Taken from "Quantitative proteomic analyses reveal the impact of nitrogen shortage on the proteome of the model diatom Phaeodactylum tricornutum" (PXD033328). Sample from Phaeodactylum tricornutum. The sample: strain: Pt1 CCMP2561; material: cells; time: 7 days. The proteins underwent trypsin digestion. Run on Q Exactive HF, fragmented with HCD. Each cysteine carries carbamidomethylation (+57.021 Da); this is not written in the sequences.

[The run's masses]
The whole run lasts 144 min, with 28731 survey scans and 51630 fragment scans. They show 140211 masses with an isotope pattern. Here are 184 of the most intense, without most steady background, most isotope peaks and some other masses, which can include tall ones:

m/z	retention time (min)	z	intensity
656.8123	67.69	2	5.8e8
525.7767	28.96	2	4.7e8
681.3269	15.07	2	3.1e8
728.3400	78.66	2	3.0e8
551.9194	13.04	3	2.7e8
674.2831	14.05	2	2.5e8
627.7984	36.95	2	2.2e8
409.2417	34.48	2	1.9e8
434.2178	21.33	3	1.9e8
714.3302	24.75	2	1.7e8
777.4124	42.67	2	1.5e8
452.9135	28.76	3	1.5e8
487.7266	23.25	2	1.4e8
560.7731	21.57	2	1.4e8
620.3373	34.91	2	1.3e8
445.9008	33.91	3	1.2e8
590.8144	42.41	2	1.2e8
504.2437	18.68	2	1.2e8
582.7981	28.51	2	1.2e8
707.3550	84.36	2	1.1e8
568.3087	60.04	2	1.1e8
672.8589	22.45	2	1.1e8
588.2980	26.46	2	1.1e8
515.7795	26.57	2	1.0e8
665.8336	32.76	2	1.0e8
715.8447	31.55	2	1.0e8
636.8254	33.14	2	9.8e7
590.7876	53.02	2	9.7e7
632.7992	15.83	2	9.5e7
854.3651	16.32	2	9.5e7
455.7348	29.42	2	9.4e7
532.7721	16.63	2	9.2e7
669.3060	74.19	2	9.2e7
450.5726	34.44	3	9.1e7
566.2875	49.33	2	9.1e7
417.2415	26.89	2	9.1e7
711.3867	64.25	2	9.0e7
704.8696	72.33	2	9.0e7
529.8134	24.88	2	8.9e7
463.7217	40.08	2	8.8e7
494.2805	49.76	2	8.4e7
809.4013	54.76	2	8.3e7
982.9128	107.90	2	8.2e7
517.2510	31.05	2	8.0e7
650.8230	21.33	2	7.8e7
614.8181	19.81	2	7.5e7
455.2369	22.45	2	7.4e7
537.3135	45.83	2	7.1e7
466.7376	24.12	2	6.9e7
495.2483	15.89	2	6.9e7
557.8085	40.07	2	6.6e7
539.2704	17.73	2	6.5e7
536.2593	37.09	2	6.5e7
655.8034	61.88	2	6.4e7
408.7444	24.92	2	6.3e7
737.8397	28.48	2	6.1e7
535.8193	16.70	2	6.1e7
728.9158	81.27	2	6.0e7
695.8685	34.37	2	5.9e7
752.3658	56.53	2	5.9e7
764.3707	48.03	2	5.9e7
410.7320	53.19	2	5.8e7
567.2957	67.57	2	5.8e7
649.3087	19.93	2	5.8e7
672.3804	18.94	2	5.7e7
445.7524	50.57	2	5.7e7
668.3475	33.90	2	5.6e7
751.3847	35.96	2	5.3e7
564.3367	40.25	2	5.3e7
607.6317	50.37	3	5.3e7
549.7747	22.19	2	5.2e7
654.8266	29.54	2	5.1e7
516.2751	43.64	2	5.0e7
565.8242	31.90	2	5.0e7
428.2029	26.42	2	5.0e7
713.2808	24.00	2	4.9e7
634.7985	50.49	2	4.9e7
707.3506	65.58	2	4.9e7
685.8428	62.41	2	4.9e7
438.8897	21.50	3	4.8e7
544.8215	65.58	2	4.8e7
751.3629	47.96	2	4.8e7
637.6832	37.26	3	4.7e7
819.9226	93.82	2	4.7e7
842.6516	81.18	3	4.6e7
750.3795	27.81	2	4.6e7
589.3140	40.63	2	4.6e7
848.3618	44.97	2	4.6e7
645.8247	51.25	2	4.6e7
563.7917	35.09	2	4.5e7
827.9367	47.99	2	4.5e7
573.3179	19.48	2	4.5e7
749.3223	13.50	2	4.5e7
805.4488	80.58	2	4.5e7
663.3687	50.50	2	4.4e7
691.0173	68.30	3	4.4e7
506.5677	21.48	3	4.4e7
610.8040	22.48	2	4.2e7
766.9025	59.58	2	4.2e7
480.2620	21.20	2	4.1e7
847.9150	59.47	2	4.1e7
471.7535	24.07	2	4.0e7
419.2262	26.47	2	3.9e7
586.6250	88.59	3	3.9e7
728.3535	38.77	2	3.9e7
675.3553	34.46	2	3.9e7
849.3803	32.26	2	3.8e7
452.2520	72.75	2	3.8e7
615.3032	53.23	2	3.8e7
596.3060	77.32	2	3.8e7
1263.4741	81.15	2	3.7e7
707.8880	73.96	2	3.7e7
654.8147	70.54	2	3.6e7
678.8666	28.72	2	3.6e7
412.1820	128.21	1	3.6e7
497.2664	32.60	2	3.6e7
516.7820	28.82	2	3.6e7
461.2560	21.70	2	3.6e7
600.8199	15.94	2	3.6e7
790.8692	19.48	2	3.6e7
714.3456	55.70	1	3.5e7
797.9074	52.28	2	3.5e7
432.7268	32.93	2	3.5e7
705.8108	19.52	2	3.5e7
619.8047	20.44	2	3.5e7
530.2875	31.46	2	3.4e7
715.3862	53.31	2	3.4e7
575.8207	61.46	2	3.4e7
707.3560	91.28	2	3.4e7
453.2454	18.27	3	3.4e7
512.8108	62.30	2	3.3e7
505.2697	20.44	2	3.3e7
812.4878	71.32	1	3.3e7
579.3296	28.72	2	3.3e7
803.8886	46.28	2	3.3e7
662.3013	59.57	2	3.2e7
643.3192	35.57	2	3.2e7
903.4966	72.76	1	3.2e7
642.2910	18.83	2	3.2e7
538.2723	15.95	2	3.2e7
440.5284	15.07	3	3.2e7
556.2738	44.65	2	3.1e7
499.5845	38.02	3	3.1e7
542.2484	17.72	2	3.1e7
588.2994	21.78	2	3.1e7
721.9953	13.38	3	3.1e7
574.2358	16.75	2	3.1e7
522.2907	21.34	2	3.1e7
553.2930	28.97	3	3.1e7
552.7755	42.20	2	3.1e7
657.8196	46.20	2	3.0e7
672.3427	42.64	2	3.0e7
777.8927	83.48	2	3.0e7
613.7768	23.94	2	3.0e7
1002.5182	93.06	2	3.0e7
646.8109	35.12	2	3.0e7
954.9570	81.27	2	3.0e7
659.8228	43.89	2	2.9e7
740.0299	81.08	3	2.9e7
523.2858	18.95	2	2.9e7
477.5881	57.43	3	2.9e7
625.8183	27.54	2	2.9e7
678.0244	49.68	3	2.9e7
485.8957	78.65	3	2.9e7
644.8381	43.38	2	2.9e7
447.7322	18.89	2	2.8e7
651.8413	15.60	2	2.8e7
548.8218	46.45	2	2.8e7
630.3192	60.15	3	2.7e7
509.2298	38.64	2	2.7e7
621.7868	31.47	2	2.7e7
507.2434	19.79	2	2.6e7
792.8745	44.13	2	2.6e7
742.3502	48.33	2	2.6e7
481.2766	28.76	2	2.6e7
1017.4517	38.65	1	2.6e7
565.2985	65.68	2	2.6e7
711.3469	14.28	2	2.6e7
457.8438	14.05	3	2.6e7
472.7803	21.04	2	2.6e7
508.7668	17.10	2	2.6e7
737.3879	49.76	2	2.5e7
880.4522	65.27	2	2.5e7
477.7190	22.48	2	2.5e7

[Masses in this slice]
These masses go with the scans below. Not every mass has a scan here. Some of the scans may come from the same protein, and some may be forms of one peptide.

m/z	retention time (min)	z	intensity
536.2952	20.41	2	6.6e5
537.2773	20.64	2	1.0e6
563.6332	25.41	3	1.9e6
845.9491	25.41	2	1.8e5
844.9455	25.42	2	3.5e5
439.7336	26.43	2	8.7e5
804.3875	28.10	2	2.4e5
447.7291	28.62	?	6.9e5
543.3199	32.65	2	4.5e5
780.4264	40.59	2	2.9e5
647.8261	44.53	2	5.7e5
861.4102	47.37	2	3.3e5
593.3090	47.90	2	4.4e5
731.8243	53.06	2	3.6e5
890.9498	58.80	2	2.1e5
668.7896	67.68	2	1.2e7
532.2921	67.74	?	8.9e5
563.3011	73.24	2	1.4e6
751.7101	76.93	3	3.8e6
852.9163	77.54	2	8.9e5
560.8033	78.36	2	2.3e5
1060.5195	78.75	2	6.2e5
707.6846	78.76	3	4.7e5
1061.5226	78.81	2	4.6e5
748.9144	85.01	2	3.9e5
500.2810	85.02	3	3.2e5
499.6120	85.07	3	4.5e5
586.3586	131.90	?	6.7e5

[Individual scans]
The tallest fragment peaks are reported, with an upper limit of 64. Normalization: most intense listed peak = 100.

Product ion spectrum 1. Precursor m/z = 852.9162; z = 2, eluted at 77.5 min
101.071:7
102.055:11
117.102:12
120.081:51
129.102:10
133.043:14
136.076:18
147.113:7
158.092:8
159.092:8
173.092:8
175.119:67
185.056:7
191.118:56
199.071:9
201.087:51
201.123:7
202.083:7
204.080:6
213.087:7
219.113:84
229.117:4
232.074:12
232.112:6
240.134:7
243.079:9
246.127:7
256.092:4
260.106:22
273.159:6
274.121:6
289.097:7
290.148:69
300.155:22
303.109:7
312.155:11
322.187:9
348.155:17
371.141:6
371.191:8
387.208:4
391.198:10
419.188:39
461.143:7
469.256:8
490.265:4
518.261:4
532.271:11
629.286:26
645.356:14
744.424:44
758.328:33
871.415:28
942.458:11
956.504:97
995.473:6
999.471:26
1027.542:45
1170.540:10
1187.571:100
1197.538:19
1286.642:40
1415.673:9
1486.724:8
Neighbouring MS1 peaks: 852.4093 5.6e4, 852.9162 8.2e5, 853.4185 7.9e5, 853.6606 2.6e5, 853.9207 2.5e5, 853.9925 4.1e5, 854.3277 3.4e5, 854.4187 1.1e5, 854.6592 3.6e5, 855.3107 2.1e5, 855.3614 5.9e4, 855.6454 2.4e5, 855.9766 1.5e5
Ranking:
- AFAEVCAPDVLIEDR 99%
Protein: SnoaL-like domain-containing protein (PTTT1_LOCUS38016, A0A8J9X7L3)
Ion assignments: 102.055 is E immonium, 120.081 is F immonium, 133.043 is C(cam) immonium, 158.092 is y1-NH3, 173.092 is int. AE-CO, 175.119 is y1, 191.118 is a2, 201.087 is int. AE, 201.123 is int. EV-CO, 204.080 is int. CA-CO, 213.087 is int. PD, 219.113 is b2, 229.117 is int. EV, 232.074 is int. CA, 232.112 is int. VC-CO, 260.106 is int. VC, 290.148 is b3, 300.155 is int. AEV, 312.155 is int. PDV, 348.155 is int. FAE, 391.198 is a4, 419.188 is b4, 490.265 is a5, 518.261 is b5, 532.271 is y4, 645.356 is y5, 744.424 is y6, 956.504 is y8, 1027.542 is y9, 1170.540 is y10-NH3, 1187.571 is y10, 1286.642 is b12, 1415.673 is b13, 1486.724 is y13

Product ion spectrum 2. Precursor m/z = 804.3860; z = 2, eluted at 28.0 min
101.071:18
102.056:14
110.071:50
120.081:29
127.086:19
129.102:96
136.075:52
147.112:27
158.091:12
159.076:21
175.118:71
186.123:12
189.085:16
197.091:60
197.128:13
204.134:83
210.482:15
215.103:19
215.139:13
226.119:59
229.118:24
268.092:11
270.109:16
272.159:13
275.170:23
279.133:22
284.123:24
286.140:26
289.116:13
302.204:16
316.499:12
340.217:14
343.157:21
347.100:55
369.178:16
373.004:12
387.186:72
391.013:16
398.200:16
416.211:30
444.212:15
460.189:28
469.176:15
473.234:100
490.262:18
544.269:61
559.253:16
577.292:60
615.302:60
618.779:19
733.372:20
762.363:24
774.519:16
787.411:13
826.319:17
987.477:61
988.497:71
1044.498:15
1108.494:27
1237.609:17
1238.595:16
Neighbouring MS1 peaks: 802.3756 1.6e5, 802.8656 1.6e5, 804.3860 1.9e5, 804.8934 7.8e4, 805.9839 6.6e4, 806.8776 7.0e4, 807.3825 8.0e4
Ranking:
- TGIDLGGNM(ox)GVSSQAGK 99%
Protein: Uncharacterized protein (PHATRDRAFT_44400, B7FTZ1)
Ion assignments: 101.071 is Q immonium, 129.102 is y1-H2O, 147.112 is y1, 159.076 is b2, 186.123 is y2-H2O, 204.134 is y2, 272.159 is b3, 275.170 is y3, 286.140 is int. GID, 343.157 is int. DLGG, 369.178 is b4-H2O, 387.186 is b4, 473.234 is y5-NH3, 490.262 is y5, 577.292 is y6, 733.372 is y8, 987.477 is y11-CH4SO, 1044.498 is y12-CH4SO, 1108.494 is y12

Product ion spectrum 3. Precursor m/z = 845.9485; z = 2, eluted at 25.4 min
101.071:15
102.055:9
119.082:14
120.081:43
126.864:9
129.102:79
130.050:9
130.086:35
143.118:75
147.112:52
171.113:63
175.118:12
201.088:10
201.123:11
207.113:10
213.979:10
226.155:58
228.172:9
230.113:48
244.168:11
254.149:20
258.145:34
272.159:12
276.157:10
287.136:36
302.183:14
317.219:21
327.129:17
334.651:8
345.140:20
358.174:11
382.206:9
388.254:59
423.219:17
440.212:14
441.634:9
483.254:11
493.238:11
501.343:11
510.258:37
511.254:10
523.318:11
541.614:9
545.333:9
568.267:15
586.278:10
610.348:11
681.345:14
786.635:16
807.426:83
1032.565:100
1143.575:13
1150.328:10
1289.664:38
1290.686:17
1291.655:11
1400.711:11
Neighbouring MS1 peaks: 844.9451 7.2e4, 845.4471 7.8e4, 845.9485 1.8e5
Ranking:
- AVTQGAEPKPTVSFEK with an M+2 precursor 99%
Protein: SnoaL-like domain-containing protein (PTTT1_LOCUS38016, A0A8J9X7L3)
Ion assignments: 101.071 is Q immonium, 102.055 is E immonium, 120.081 is F immonium, 129.102 is y1-H2O, 130.086 is y1-NH3, 143.118 is a2, 147.112 is y1, 171.113 is b2, 201.088 is int. AE, 201.123 is int. VT, 226.155 is int. PK, 230.113 is int. TQ, 244.168 is a3, 254.149 is b3-H2O, 258.145 is y2-H2O, 272.159 is b3, 276.157 is y2, 287.136 is int. TQG, 382.206 is b4-H2O, 423.219 is y3, 440.212 is b5-NH3, 493.238 is y4-NH3, 510.258 is y4, 511.254 is b6-NH3, 523.318 is int. PKPTV, 807.426 is y7, 1032.565 is y9, 1289.664 is y12, 1400.711 is y13-NH3

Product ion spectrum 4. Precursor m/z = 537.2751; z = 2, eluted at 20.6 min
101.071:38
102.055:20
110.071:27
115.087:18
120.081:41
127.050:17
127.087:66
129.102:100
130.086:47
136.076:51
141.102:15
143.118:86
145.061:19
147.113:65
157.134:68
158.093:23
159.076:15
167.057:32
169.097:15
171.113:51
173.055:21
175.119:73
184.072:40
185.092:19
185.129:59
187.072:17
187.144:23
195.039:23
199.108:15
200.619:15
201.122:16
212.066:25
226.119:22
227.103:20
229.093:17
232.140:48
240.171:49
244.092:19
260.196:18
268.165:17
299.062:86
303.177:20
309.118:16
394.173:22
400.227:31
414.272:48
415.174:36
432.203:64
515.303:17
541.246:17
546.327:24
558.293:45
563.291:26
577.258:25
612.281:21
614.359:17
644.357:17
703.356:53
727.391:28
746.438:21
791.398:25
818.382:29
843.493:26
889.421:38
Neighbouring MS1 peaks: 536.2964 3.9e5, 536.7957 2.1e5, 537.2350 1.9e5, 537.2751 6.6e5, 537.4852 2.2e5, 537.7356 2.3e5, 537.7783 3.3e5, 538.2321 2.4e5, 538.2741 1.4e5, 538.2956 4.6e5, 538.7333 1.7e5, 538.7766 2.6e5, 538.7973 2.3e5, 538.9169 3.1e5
Ranking:
- LAADGTIPCR 90%
Protein: Succinyl-CoA:3-ketoacid-coenzyme A transferase (PHATRDRAFT_21350, B7G2E2)
Ion assignments: 157.134 is a2, 158.093 is y1-NH3, 175.119 is y1, 185.129 is b2, 244.092 is int. ADG, 415.174 is y3-NH3, 432.203 is y3, 703.356 is y6, 818.382 is y7, 889.421 is y8

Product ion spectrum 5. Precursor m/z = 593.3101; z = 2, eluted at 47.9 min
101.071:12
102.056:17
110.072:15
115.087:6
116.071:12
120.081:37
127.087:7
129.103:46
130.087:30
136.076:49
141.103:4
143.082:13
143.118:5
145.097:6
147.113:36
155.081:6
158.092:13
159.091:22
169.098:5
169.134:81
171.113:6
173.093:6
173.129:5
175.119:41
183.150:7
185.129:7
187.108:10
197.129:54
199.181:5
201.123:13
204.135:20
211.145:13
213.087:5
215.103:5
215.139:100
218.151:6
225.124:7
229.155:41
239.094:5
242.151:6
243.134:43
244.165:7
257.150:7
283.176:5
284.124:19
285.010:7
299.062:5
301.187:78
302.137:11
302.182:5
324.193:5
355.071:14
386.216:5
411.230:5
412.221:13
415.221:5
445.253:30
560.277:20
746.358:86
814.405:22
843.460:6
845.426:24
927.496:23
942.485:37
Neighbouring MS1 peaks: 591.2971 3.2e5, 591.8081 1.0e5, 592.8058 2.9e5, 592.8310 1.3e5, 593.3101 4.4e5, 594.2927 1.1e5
Ranking:
- LEPVWDQAAR with an M+1 precursor 99%
Protein: protein disulfide-isomerase (PTTT1_LOCUS52572, A0A8J9SIK0)
Ion assignments: 101.071 is Q immonium, 102.056 is E immonium, 158.092 is y1-NH3, 159.091 is W immonium, 175.119 is y1, 215.139 is a2, 225.124 is b2-H2O, 243.134 is b2, 445.253 is y4, 560.277 is y5, 746.358 is y6, 845.426 is y7, 942.485 is y8

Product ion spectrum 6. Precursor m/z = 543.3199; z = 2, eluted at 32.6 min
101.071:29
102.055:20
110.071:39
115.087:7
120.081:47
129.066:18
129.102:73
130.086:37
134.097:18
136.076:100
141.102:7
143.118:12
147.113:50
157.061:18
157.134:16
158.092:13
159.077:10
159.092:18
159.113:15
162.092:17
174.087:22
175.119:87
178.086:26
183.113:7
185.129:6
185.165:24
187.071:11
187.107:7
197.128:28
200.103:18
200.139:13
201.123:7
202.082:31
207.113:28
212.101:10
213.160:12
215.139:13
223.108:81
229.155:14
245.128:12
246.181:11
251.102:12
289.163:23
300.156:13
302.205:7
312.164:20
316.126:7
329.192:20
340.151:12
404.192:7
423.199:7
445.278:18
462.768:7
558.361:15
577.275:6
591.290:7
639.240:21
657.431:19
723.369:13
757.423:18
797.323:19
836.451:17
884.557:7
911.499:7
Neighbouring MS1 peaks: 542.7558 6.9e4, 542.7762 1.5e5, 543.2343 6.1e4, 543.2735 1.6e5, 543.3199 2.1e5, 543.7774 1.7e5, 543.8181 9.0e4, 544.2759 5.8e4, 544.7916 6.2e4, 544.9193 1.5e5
Ranking:
- NSGGIVIAQVK 99%
Protein: Succinyl-CoA:3-ketoacid-coenzyme A transferase (PHATRDRAFT_21350, B7G2E2)
Ion assignments: 101.071 is Q immonium, 129.102 is y1-H2O, 130.086 is y1-NH3, 147.113 is y1, 174.087 is a2, 202.082 is b2, 229.155 is y2-NH3, 246.181 is y2, 316.126 is b4, 445.278 is y4, 558.361 is y5, 657.431 is y6, 884.557 is y9

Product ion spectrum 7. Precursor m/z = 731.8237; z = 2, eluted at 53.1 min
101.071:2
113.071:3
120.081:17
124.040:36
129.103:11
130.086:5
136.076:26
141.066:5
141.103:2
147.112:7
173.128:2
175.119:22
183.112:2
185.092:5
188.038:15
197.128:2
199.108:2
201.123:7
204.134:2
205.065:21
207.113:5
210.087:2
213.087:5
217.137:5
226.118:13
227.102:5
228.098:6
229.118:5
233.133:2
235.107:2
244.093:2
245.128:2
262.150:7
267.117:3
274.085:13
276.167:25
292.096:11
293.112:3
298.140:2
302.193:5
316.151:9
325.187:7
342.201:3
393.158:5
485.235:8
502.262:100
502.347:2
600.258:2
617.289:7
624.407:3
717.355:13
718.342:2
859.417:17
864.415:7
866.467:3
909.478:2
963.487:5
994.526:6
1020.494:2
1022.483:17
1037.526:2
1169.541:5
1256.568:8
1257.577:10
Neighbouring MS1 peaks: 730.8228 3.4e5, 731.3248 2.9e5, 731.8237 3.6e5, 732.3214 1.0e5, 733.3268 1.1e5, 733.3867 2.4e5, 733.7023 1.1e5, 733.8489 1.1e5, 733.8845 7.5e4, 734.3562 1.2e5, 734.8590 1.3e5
Ranking:
- GM(ox)SFYELDPETR with an M+2 precursor 99%
Protein: SnoaL-like domain-containing protein (PTTT1_LOCUS38016, A0A8J9X7L3)
Ion assignments: 120.081 is F immonium, 136.076 is Y immonium, 141.066 is b2-CH4SO, 175.119 is y1, 185.092 is int. DP-CO, 199.108 is int. PE-CO, 201.123 is int. LD-CO, 205.065 is b2, 207.113 is int. SF-CO, 213.087 is int. DP, 227.102 is int. PE, 228.098 is b3-CH4SO, 229.118 is int. LD, 235.107 is int. SF, 274.085 is b3-H2O, 276.167 is y2, 292.096 is b3, 293.112 is int. YE, 485.235 is y4-NH3, 502.262 is y4, 600.258 is y5-NH3, 617.289 is y5, 859.417 is y7, 1022.483 is y8, 1169.541 is y9

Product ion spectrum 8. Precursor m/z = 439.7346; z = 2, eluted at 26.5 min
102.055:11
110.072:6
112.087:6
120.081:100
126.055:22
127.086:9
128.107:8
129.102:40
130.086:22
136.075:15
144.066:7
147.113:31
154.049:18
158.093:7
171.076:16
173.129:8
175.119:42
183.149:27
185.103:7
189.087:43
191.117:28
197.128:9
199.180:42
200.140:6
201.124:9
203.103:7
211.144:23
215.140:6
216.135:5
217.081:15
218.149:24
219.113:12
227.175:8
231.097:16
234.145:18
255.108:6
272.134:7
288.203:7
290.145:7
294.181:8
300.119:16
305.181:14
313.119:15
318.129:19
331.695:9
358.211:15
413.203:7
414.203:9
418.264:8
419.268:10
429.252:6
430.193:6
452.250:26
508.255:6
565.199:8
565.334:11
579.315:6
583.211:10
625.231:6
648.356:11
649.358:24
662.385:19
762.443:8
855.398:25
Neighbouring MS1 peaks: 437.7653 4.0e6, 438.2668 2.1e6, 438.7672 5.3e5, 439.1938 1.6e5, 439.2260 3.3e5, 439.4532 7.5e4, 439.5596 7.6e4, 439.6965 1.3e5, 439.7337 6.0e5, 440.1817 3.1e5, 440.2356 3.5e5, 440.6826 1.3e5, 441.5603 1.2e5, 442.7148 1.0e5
Ranking:
- SEPLFASK 99%
Protein: Uncharacterized protein (PTTT1_LOCUS37739, A0A8J9T1S9)
Ion assignments: 102.055 is E immonium, 120.081 is F immonium, 129.102 is y1-H2O, 130.086 is y1-NH3, 147.113 is y1, 189.087 is a2, 216.135 is y2-H2O, 217.081 is b2, 234.145 is y2, 305.181 is y3, 331.695 is y6++, 358.211 is int. PLF, 429.252 is int. PLFA, 452.250 is y4, 565.334 is y5, 662.385 is y6

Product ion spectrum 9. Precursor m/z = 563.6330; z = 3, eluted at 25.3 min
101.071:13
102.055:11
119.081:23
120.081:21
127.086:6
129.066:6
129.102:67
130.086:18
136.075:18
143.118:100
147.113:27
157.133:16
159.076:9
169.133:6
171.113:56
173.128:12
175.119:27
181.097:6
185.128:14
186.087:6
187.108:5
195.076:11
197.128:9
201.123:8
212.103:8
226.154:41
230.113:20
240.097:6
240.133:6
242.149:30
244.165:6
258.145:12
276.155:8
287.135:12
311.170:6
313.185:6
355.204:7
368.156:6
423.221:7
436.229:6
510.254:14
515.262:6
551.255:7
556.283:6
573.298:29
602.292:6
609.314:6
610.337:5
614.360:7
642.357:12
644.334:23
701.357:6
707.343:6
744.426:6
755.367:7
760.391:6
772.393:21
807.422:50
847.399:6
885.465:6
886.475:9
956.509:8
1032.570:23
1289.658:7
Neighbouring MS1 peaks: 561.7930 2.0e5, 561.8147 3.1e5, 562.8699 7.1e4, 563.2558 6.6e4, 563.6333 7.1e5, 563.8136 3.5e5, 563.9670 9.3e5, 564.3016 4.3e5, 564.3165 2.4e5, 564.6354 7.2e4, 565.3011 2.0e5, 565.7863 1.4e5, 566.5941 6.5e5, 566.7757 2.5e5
Ranking:
- AVTQGAEPKPTVSFEK 99%
Protein: SnoaL-like domain-containing protein (PTTT1_LOCUS38016, A0A8J9X7L3)
Ion assignments: 101.071 is Q immonium, 102.055 is E immonium, 120.081 is F immonium, 129.102 is y1-H2O, 130.086 is y1-NH3, 143.118 is a2, 147.113 is y1, 171.113 is b2, 244.165 is a3, 258.145 is y2-H2O, 276.155 is y2, 287.135 is int. TQG, 423.221 is y3, 510.254 is y4, 807.422 is y7, 1032.570 is y9
Another precursor seems to contribute: VAALQAPVSDR, charge 2, m/z 563.81; its peaks: 175.119 is y1, 242.149 is b3, 573.298 is y5, 644.334 is y6, 772.393 is y7, 956.509 is y9

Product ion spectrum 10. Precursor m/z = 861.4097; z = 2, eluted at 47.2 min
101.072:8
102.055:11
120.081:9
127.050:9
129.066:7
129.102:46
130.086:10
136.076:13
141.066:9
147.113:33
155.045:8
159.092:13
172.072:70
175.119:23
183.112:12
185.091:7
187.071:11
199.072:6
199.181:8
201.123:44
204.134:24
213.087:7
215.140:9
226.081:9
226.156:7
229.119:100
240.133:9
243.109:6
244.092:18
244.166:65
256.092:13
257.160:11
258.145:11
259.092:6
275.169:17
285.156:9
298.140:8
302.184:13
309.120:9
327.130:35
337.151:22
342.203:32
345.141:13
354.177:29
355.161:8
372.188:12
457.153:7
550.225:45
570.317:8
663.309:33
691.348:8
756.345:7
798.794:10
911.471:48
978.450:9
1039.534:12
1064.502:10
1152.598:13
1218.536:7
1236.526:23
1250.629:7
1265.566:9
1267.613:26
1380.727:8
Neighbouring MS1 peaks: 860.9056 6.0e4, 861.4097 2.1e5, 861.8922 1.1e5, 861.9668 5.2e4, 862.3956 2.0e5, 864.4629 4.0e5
Ranking:
- GNISIEEESVICDQK with an M+1 precursor 99%
Protein: Succinyl-CoA:3-ketoacid-coenzyme A transferase (PHATRDRAFT_21350, B7G2E2)
Ion assignments: 101.072 is Q immonium, 102.055 is E immonium, 129.102 is y1-H2O, 130.086 is y1-NH3, 147.113 is y1, 155.045 is b2-NH3, 172.072 is b2, 257.160 is a3, 258.145 is y2-NH3, 275.169 is y2, 285.156 is b3, 354.177 is b4-H2O, 355.161 is b4-NH3, 372.188 is b4, 550.225 is y4, 663.309 is y5, 978.450 is y8, 1218.536 is y10-H2O, 1236.526 is y10

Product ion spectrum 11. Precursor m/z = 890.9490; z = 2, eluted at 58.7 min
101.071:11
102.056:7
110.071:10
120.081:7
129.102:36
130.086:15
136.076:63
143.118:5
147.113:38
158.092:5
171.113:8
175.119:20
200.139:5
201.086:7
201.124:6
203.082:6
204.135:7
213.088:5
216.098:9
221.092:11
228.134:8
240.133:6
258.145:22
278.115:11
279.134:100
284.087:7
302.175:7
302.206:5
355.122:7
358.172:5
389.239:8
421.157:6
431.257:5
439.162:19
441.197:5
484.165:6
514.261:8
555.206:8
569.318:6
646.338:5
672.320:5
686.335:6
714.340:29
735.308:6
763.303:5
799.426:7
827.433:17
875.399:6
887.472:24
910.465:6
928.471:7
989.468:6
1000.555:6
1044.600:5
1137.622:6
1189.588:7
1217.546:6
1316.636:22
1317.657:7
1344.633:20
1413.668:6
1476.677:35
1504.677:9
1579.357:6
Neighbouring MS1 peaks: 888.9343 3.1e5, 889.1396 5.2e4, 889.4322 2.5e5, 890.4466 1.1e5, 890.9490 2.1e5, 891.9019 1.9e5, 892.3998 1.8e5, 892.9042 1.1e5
Ranking:
- QGDAEAAHILQQELEK with an M+1 precursor 90%
Protein: Uncharacterized protein (PTTT1_LOCUS37739, A0A8J9T1S9)
Ion assignments: 101.071 is a1, 102.056 is E immonium, 110.071 is H immonium, 129.102 is y1-H2O, 130.086 is y1-NH3, 147.113 is y1, 158.092 is a2, 258.145 is y2-H2O, 284.087 is b3-NH3, 355.122 is b4-NH3, 389.239 is y3, 484.165 is b5-NH3, 555.206 is b6-NH3, 569.318 is y9++, 646.338 is y5, 763.303 is b8-NH3, 875.399 is b9-H2O, 887.472 is y7, 989.468 is b10-NH3, 1000.555 is y8, 1137.622 is y9

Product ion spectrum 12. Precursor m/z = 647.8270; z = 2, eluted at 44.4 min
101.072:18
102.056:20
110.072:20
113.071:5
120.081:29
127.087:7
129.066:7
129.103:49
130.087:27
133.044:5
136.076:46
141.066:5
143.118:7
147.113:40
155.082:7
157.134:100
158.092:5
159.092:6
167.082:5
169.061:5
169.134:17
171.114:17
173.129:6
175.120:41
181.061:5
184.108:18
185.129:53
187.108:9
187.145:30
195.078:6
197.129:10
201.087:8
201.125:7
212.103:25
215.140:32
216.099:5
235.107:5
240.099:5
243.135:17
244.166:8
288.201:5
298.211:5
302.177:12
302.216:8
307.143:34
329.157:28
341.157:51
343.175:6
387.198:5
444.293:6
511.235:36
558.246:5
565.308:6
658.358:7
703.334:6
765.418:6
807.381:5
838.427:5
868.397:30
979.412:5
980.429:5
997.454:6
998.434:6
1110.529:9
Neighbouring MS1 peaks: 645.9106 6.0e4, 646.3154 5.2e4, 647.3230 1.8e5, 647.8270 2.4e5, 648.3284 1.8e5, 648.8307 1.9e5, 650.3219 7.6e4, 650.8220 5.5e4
Ranking:
- AILEGSNVGFCK 99%
Protein: Uncharacterized protein (PTTT1_LOCUS37739, A0A8J9T1S9)
Ion assignments: 102.056 is E immonium, 120.081 is F immonium, 129.103 is y1-H2O, 130.087 is y1-NH3, 133.044 is C(cam) immonium, 147.113 is y1, 157.134 is a2, 185.129 is b2, 298.211 is b3, 307.143 is y2, 511.235 is y4, 868.397 is y8, 980.429 is y9-NH3, 997.454 is y9, 1110.529 is y10

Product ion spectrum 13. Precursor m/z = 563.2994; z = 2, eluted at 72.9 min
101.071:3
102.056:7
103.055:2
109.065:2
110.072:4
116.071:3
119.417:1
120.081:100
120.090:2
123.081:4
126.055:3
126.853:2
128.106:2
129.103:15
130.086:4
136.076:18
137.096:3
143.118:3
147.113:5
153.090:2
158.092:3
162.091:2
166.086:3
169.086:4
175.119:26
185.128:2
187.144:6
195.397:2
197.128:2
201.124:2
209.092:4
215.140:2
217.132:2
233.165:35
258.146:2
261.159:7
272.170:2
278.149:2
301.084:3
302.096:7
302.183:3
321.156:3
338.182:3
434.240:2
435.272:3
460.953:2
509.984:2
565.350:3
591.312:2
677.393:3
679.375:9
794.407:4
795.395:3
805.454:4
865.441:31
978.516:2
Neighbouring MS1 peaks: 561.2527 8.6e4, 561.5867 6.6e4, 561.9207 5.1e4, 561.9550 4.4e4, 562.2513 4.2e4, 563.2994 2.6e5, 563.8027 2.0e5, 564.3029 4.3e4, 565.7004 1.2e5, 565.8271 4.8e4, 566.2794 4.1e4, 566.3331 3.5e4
Ranking:
- FLADDILYR 99%
Protein: SnoaL-like domain-containing protein (PTTT1_LOCUS38016, A0A8J9X7L3)
Ion assignments: 120.081 is F immonium, 136.076 is Y immonium, 158.092 is y1-NH3, 175.119 is y1, 185.128 is int. LA, 233.165 is a2, 261.159 is b2, 302.096 is int. ADD, 321.156 is y2-NH3, 338.182 is y2, 434.240 is y3-NH3, 679.375 is y5, 794.407 is y6, 865.441 is y7, 978.516 is y8

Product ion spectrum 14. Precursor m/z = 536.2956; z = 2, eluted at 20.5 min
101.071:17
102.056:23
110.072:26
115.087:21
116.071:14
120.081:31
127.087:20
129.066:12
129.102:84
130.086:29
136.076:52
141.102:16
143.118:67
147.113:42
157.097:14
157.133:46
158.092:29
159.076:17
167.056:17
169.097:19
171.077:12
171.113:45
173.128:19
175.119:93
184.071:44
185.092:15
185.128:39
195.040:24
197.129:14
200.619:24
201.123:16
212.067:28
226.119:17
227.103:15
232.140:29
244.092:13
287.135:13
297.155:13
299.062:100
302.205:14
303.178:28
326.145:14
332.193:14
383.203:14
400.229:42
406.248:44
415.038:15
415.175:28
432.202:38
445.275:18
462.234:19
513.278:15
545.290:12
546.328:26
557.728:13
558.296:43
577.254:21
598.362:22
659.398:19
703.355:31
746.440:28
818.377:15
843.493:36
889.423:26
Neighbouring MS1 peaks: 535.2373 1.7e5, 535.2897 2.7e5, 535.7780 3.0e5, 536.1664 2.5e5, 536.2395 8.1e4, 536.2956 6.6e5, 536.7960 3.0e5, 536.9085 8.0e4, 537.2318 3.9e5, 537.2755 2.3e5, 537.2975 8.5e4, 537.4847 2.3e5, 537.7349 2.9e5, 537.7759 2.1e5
Ranking:
- NNPSLTGQIK 90%
Protein: Succinyl-CoA:3-ketoacid-coenzyme A transferase (PHATRDRAFT_21350, B7G2E2)
Ion assignments: 101.071 is Q immonium, 129.102 is y1-H2O, 130.086 is y1-NH3, 147.113 is y1, 212.067 is b2-NH3, 326.145 is b3, 445.275 is y4, 546.328 is y5, 746.440 is y7, 843.493 is y8

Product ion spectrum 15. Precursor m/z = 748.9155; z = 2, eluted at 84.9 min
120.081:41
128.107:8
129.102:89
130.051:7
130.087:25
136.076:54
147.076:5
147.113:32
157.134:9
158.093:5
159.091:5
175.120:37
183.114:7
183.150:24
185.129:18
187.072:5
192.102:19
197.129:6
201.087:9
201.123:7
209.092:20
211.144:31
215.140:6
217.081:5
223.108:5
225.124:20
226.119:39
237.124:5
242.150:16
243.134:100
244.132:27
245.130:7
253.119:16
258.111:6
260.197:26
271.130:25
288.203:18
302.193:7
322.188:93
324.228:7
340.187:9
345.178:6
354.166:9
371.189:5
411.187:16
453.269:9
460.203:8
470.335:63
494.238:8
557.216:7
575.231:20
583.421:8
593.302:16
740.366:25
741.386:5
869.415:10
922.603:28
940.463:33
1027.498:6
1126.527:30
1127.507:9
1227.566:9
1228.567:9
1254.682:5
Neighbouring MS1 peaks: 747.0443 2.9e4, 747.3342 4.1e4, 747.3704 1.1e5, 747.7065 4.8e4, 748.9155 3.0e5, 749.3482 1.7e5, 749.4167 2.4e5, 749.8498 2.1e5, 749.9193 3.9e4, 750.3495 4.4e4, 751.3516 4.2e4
Ranking:
- DKTDDPLELPLLK 99%
Protein: Uncharacterized protein (PTTT1_LOCUS37739, A0A8J9T1S9)
Ion assignments: 129.102 is y1-H2O, 130.087 is y1-NH3, 147.113 is y1, 226.119 is b2-H2O, 244.132 is b2, 260.197 is y2, 324.228 is int. LPL, 340.187 is int. PLE, 345.178 is b3, 453.269 is int. PLEL, 460.203 is b4, 470.335 is y4, 557.216 is b5-H2O, 575.231 is b5, 583.421 is y5, 922.603 is y8, 1027.498 is b9

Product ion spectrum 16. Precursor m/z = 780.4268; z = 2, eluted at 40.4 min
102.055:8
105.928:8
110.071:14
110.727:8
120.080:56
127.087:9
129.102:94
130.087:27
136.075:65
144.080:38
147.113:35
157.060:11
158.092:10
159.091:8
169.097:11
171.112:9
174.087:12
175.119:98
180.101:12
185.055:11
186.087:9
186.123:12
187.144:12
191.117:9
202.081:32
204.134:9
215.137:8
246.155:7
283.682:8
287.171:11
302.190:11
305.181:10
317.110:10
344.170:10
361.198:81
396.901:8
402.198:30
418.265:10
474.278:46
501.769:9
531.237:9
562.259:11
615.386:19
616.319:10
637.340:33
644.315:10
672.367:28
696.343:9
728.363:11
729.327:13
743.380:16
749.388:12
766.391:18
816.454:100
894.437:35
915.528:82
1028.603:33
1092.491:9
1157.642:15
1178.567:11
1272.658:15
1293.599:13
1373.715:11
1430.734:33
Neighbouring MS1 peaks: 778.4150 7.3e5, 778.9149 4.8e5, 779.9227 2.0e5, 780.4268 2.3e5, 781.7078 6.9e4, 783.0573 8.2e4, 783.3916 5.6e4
Ranking:
- KGTDEIVGATIVAER with an M+1 precursor 99%
Protein: Uncharacterized protein (PTTT1_LOCUS37739, A0A8J9T1S9)
Ion assignments: 102.055 is E immonium, 158.092 is y1-NH3, 169.097 is b2-NH3, 175.119 is y1, 186.123 is b2, 287.171 is b3, 402.198 is b4, 531.237 is b5, 644.315 is b6, 743.380 is b7, 816.454 is y8, 915.528 is y9, 1028.603 is y10, 1157.642 is y11, 1272.658 is y12, 1373.715 is y13, 1430.734 is y14

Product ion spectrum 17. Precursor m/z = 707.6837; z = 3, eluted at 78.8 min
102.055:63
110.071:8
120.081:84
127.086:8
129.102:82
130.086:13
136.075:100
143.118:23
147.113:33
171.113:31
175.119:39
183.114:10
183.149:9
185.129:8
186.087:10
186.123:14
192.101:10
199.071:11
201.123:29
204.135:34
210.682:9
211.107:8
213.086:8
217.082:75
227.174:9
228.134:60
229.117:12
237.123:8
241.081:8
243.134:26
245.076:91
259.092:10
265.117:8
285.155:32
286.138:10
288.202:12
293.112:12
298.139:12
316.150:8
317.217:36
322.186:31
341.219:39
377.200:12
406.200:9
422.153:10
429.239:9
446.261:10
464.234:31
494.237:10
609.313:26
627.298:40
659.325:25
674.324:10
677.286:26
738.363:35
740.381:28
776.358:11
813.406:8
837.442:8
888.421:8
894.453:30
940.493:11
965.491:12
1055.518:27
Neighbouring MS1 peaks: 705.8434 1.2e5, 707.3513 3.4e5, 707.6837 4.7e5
Ranking:
- VANVEDVGLEEAGVEYELGK with an M+1 precursor 95%
Protein: Uncharacterized protein (PTTT1_LOCUS37739, A0A8J9T1S9)
Ion assignments: 102.055 is E immonium, 129.102 is y1-H2O, 130.086 is y1-NH3, 136.075 is Y immonium, 143.118 is a2, 147.113 is y1, 171.113 is b2, 186.123 is y2-H2O, 204.135 is y2, 228.134 is int. AGV, 285.155 is b3, 286.138 is int. GVE, 317.217 is y3, 422.153 is int. EYE, 429.239 is y4-NH3, 446.261 is y4, 609.313 is y5, 674.324 is y19+++, 738.363 is y6, 837.442 is y7, 894.453 is y8, 965.491 is y9

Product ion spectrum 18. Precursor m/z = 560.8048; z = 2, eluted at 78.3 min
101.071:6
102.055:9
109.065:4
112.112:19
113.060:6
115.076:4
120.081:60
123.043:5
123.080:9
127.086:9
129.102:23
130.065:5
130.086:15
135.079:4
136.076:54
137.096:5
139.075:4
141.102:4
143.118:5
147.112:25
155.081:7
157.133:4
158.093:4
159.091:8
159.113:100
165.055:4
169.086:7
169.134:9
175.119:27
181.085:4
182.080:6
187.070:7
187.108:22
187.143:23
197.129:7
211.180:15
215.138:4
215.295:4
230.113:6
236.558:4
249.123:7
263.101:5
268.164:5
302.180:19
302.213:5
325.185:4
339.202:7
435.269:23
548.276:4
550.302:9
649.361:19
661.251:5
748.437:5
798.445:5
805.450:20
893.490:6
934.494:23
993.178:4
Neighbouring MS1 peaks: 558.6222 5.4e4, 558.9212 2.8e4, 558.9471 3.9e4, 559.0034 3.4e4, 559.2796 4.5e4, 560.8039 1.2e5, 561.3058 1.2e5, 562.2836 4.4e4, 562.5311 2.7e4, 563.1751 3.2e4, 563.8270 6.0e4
Ranking:
- SVEGVVDFLR 99%
Protein: protein disulfide-isomerase (PTTT1_LOCUS52572, A0A8J9SIK0)
Ion assignments: 102.055 is E immonium, 120.081 is F immonium, 158.093 is y1-NH3, 159.113 is a2, 175.119 is y1, 187.070 is int. EG, 187.108 is b2, 263.101 is int. DF, 325.185 is y5++, 435.269 is y3, 550.302 is y4, 649.361 is y5, 748.437 is y6, 805.450 is y7, 934.494 is y8

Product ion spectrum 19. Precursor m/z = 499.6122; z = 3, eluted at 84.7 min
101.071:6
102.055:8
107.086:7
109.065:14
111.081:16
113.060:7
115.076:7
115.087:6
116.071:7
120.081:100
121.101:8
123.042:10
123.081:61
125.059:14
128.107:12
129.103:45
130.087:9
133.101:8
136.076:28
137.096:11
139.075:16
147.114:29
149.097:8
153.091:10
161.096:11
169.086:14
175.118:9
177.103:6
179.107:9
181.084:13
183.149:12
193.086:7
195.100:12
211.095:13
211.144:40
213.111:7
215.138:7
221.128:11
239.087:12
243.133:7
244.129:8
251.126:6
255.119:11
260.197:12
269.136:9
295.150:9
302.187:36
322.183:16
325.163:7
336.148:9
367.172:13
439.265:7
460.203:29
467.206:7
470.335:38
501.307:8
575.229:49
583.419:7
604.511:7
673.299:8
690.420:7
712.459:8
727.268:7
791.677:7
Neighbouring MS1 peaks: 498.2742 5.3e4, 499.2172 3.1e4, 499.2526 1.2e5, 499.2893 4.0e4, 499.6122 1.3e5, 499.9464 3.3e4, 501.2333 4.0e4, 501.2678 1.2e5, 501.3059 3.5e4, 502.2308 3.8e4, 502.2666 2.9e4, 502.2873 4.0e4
Same neutral mass as scan 15, at another charge and at about the same time. The peaks in common include that scan's b2, b4, b5, y1, y2, y4 and y5.
Ranking:
- DKTDDPLELPLLK 99%
Protein: Uncharacterized protein (PTTT1_LOCUS37739, A0A8J9T1S9)
Ion assignments: 102.055 is E immonium, 129.103 is y1-H2O, 130.087 is y1-NH3, 147.114 is y1, 244.129 is b2, 260.197 is y2, 460.203 is b4, 470.335 is y4, 575.229 is b5, 583.419 is y5, 712.459 is y6

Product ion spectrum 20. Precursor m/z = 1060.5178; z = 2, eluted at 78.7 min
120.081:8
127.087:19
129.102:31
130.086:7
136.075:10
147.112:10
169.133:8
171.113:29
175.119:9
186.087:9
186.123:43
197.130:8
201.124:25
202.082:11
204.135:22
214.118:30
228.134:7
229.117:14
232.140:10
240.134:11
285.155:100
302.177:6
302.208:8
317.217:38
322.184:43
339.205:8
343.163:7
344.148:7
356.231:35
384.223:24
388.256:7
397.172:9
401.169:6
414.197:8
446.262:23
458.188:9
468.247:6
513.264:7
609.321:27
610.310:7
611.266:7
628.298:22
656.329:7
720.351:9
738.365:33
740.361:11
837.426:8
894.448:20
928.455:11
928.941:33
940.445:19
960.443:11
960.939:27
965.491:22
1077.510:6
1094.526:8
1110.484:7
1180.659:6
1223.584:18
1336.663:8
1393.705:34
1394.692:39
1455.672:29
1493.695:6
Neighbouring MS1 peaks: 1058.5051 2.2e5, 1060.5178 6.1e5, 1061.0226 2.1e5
Ranking:
- VANVEDVGLEEAGVEYELGK 90%
Protein: Uncharacterized protein (PTTT1_LOCUS37739, A0A8J9T1S9)
Ion assignments: 129.102 is y1-H2O, 130.086 is y1-NH3, 136.075 is Y immonium, 147.112 is y1, 171.113 is b2, 186.087 is int. AN, 186.123 is y2-H2O, 201.124 is int. VE-CO, 204.135 is y2, 214.118 is int. NV, 228.134 is int. AGV, 229.117 is int. VE, 285.155 is b3, 317.217 is y3, 343.163 is int. NVE, 356.231 is a4, 384.223 is b4, 414.197 is int. ANVE, 446.262 is y4, 458.188 is int. NVED, 513.264 is b5, 609.321 is y5, 611.266 is b6-NH3, 628.298 is b6, 720.351 is y6-H2O, 738.365 is y6, 837.426 is y7, 894.448 is y8, 965.491 is y9, 1077.510 is y10-NH3, 1094.526 is y10, 1223.584 is y11, 1336.663 is y12, 1393.705 is y13, 1493.695 is b15-H2O

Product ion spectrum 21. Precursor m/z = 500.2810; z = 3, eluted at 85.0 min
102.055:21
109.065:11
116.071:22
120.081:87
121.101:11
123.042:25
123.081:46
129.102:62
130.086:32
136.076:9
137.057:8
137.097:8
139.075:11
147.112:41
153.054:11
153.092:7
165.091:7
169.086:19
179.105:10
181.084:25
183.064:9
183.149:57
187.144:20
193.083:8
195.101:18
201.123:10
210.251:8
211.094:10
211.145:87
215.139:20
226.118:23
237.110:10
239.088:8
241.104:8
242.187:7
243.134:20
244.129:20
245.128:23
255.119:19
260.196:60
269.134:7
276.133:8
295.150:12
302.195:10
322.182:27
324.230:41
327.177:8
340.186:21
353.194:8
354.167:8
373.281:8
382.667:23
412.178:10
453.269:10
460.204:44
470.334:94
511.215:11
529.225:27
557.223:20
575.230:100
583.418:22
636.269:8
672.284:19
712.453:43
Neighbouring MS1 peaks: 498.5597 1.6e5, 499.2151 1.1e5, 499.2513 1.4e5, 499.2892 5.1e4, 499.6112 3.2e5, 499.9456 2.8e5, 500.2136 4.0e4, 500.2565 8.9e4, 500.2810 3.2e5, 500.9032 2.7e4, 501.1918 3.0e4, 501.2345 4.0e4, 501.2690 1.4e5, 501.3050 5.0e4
Ranking:
- DKTDDPLELPLLK with an M+2 precursor 99%
Protein: Uncharacterized protein (PTTT1_LOCUS37739, A0A8J9T1S9)
Ion assignments: 102.055 is E immonium, 129.102 is y1-H2O, 130.086 is y1-NH3, 147.112 is y1, 187.144 is y3++, 226.118 is b2-H2O, 242.187 is y2-H2O, 244.129 is b2, 260.196 is y2, 324.230 is int. LPL, 340.186 is int. PLE, 373.281 is y3, 453.269 is int. PLEL, 460.204 is b4, 470.334 is y4, 557.223 is b5-H2O, 575.230 is b5, 583.418 is y5, 672.284 is b6, 712.453 is y6

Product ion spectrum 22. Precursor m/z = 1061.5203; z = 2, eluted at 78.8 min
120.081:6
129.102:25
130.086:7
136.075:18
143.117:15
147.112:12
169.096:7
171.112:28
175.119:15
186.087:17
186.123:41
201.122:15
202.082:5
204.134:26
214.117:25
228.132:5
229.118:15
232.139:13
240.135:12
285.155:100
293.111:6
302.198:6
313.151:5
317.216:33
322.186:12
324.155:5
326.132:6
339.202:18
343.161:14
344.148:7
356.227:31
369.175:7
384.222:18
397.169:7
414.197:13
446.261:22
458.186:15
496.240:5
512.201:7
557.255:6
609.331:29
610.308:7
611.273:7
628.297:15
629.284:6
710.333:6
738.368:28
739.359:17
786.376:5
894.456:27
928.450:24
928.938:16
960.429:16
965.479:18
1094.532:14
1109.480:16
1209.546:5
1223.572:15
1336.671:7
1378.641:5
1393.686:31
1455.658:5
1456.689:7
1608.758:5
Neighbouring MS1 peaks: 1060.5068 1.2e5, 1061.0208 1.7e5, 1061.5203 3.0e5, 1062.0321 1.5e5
Ranking:
- VANVEDVGLEEAGVEYELGK with an M+2 precursor 99%
Protein: Uncharacterized protein (PTTT1_LOCUS37739, A0A8J9T1S9)
Ion assignments: 129.102 is y1-H2O, 130.086 is y1-NH3, 136.075 is Y immonium, 143.117 is a2, 147.112 is y1, 171.112 is b2, 186.087 is int. AN, 186.123 is y2-H2O, 201.122 is int. VE-CO, 204.134 is y2, 214.117 is int. NV, 228.132 is int. AGV, 229.118 is int. VE, 285.155 is b3, 293.111 is int. EY, 317.216 is y3, 343.161 is int. NVE, 356.227 is a4, 384.222 is b4, 414.197 is int. ANVE, 446.261 is y4, 458.186 is int. NVED, 496.240 is b5-NH3, 609.331 is y5, 611.273 is b6-NH3, 628.297 is b6, 710.333 is b7-NH3, 738.368 is y6, 894.456 is y8, 965.479 is y9, 1094.532 is y10, 1209.546 is b12-NH3, 1223.572 is y11, 1336.671 is y12, 1393.686 is y13

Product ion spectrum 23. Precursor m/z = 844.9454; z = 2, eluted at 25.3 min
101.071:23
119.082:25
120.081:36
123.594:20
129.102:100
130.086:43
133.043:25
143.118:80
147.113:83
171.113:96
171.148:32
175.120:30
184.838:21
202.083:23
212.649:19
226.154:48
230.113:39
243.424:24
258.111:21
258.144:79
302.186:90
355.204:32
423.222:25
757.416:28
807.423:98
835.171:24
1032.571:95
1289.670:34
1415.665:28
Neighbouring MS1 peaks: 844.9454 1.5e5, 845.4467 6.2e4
Same neutral mass as scan 9, at another charge and at about the same time. The peaks in common include that scan's b2, y1, y3, y7 and y9.
Ranking:
- AVTQGAEPKPTVSFEK 90%
Protein: SnoaL-like domain-containing protein (PTTT1_LOCUS38016, A0A8J9X7L3)
Ion assignments: 101.071 is Q immonium, 120.081 is F immonium, 129.102 is y1-H2O, 130.086 is y1-NH3, 143.118 is a2, 147.113 is y1, 171.113 is b2, 226.154 is int. PK, 230.113 is int. TQ, 258.144 is y2-H2O, 423.222 is y3, 807.423 is y7, 1032.571 is y9, 1289.670 is y12

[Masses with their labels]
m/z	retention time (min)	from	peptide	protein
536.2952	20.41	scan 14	NNPSLTGQIK	Succinyl-CoA:3-ketoacid-coenzyme A transferase (B7G2E2)
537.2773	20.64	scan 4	LAADGTIPCR	Succinyl-CoA:3-ketoacid-coenzyme A transferase (B7G2E2)
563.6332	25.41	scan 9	AVTQGAEPKPTVSFEK	SnoaL-like domain-containing protein (A0A8J9X7L3)
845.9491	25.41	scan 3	AVTQGAEPKPTVSFEK with an M+2 precursor	SnoaL-like domain-containing protein (A0A8J9X7L3)
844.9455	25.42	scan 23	AVTQGAEPKPTVSFEK	SnoaL-like domain-containing protein (A0A8J9X7L3)
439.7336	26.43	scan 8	SEPLFASK	Uncharacterized protein (A0A8J9T1S9)
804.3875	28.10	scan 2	TGIDLGGNM(ox)GVSSQAGK	Uncharacterized protein (B7FTZ1)
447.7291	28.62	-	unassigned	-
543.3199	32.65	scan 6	NSGGIVIAQVK	Succinyl-CoA:3-ketoacid-coenzyme A transferase (B7G2E2)
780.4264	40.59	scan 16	KGTDEIVGATIVAER with an M+1 precursor	Uncharacterized protein (A0A8J9T1S9)
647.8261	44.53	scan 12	AILEGSNVGFCK	Uncharacterized protein (A0A8J9T1S9)
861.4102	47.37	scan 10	GNISIEEESVICDQK with an M+1 precursor	Succinyl-CoA:3-ketoacid-coenzyme A transferase (B7G2E2)
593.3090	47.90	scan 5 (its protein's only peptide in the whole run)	LEPVWDQAAR with an M+1 precursor	protein disulfide-isomerase (A0A8J9SIK0) (rests on one peptide)
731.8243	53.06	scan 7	GM(ox)SFYELDPETR with an M+2 precursor	SnoaL-like domain-containing protein (A0A8J9X7L3)
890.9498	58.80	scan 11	QGDAEAAHILQQELEK with an M+1 precursor	Uncharacterized protein (A0A8J9T1S9)
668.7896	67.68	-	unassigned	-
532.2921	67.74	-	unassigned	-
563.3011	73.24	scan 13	FLADDILYR	SnoaL-like domain-containing protein (A0A8J9X7L3)
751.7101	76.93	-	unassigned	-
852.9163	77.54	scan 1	AFAEVCAPDVLIEDR	SnoaL-like domain-containing protein (A0A8J9X7L3)
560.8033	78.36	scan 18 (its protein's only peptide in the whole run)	SVEGVVDFLR	protein disulfide-isomerase (A0A8J9SIK0) (rests on one peptide)
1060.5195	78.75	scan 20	VANVEDVGLEEAGVEYELGK	Uncharacterized protein (A0A8J9T1S9)
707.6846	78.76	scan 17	VANVEDVGLEEAGVEYELGK with an M+1 precursor	Uncharacterized protein (A0A8J9T1S9)
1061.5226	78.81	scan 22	VANVEDVGLEEAGVEYELGK with an M+2 precursor	Uncharacterized protein (A0A8J9T1S9)
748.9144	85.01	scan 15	DKTDDPLELPLLK	Uncharacterized protein (A0A8J9T1S9)
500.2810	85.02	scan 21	DKTDDPLELPLLK with an M+2 precursor	Uncharacterized protein (A0A8J9T1S9)
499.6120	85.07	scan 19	DKTDDPLELPLLK	Uncharacterized protein (A0A8J9T1S9)
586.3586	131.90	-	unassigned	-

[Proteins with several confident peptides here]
- Scans 1, 3, 7, 9, 13 and 23: 4 peptides of SnoaL-like domain-containing protein (PTTT1_LOCUS38016, A0A8J9X7L3). These scans cover residues 105-119, 211-226, 258-266 and 323-334 of its 378 residues.
- Scans 4, 6, 10 and 14: 4 peptides of Succinyl-CoA:3-ketoacid-coenzyme A transferase (PHATRDRAFT_21350, B7G2E2). These scans cover residues 262-276, 284-294, 296-305 and 337-346 of its 557 residues.
- Scans 5 and 18: 2 peptides of protein disulfide-isomerase (PTTT1_LOCUS52572, A0A8J9SIK0). These scans cover residues 40-49 and 103-112 of its 272 residues.
- Scans 8, 11, 12, 15, 16, 17, 19, 20, 21 and 22: 6 peptides of Uncharacterized protein (PTTT1_LOCUS37739, A0A8J9T1S9). These scans cover residues 118-141, 159-171, 195-214, 312-323 and 328-342 of its 393 residues.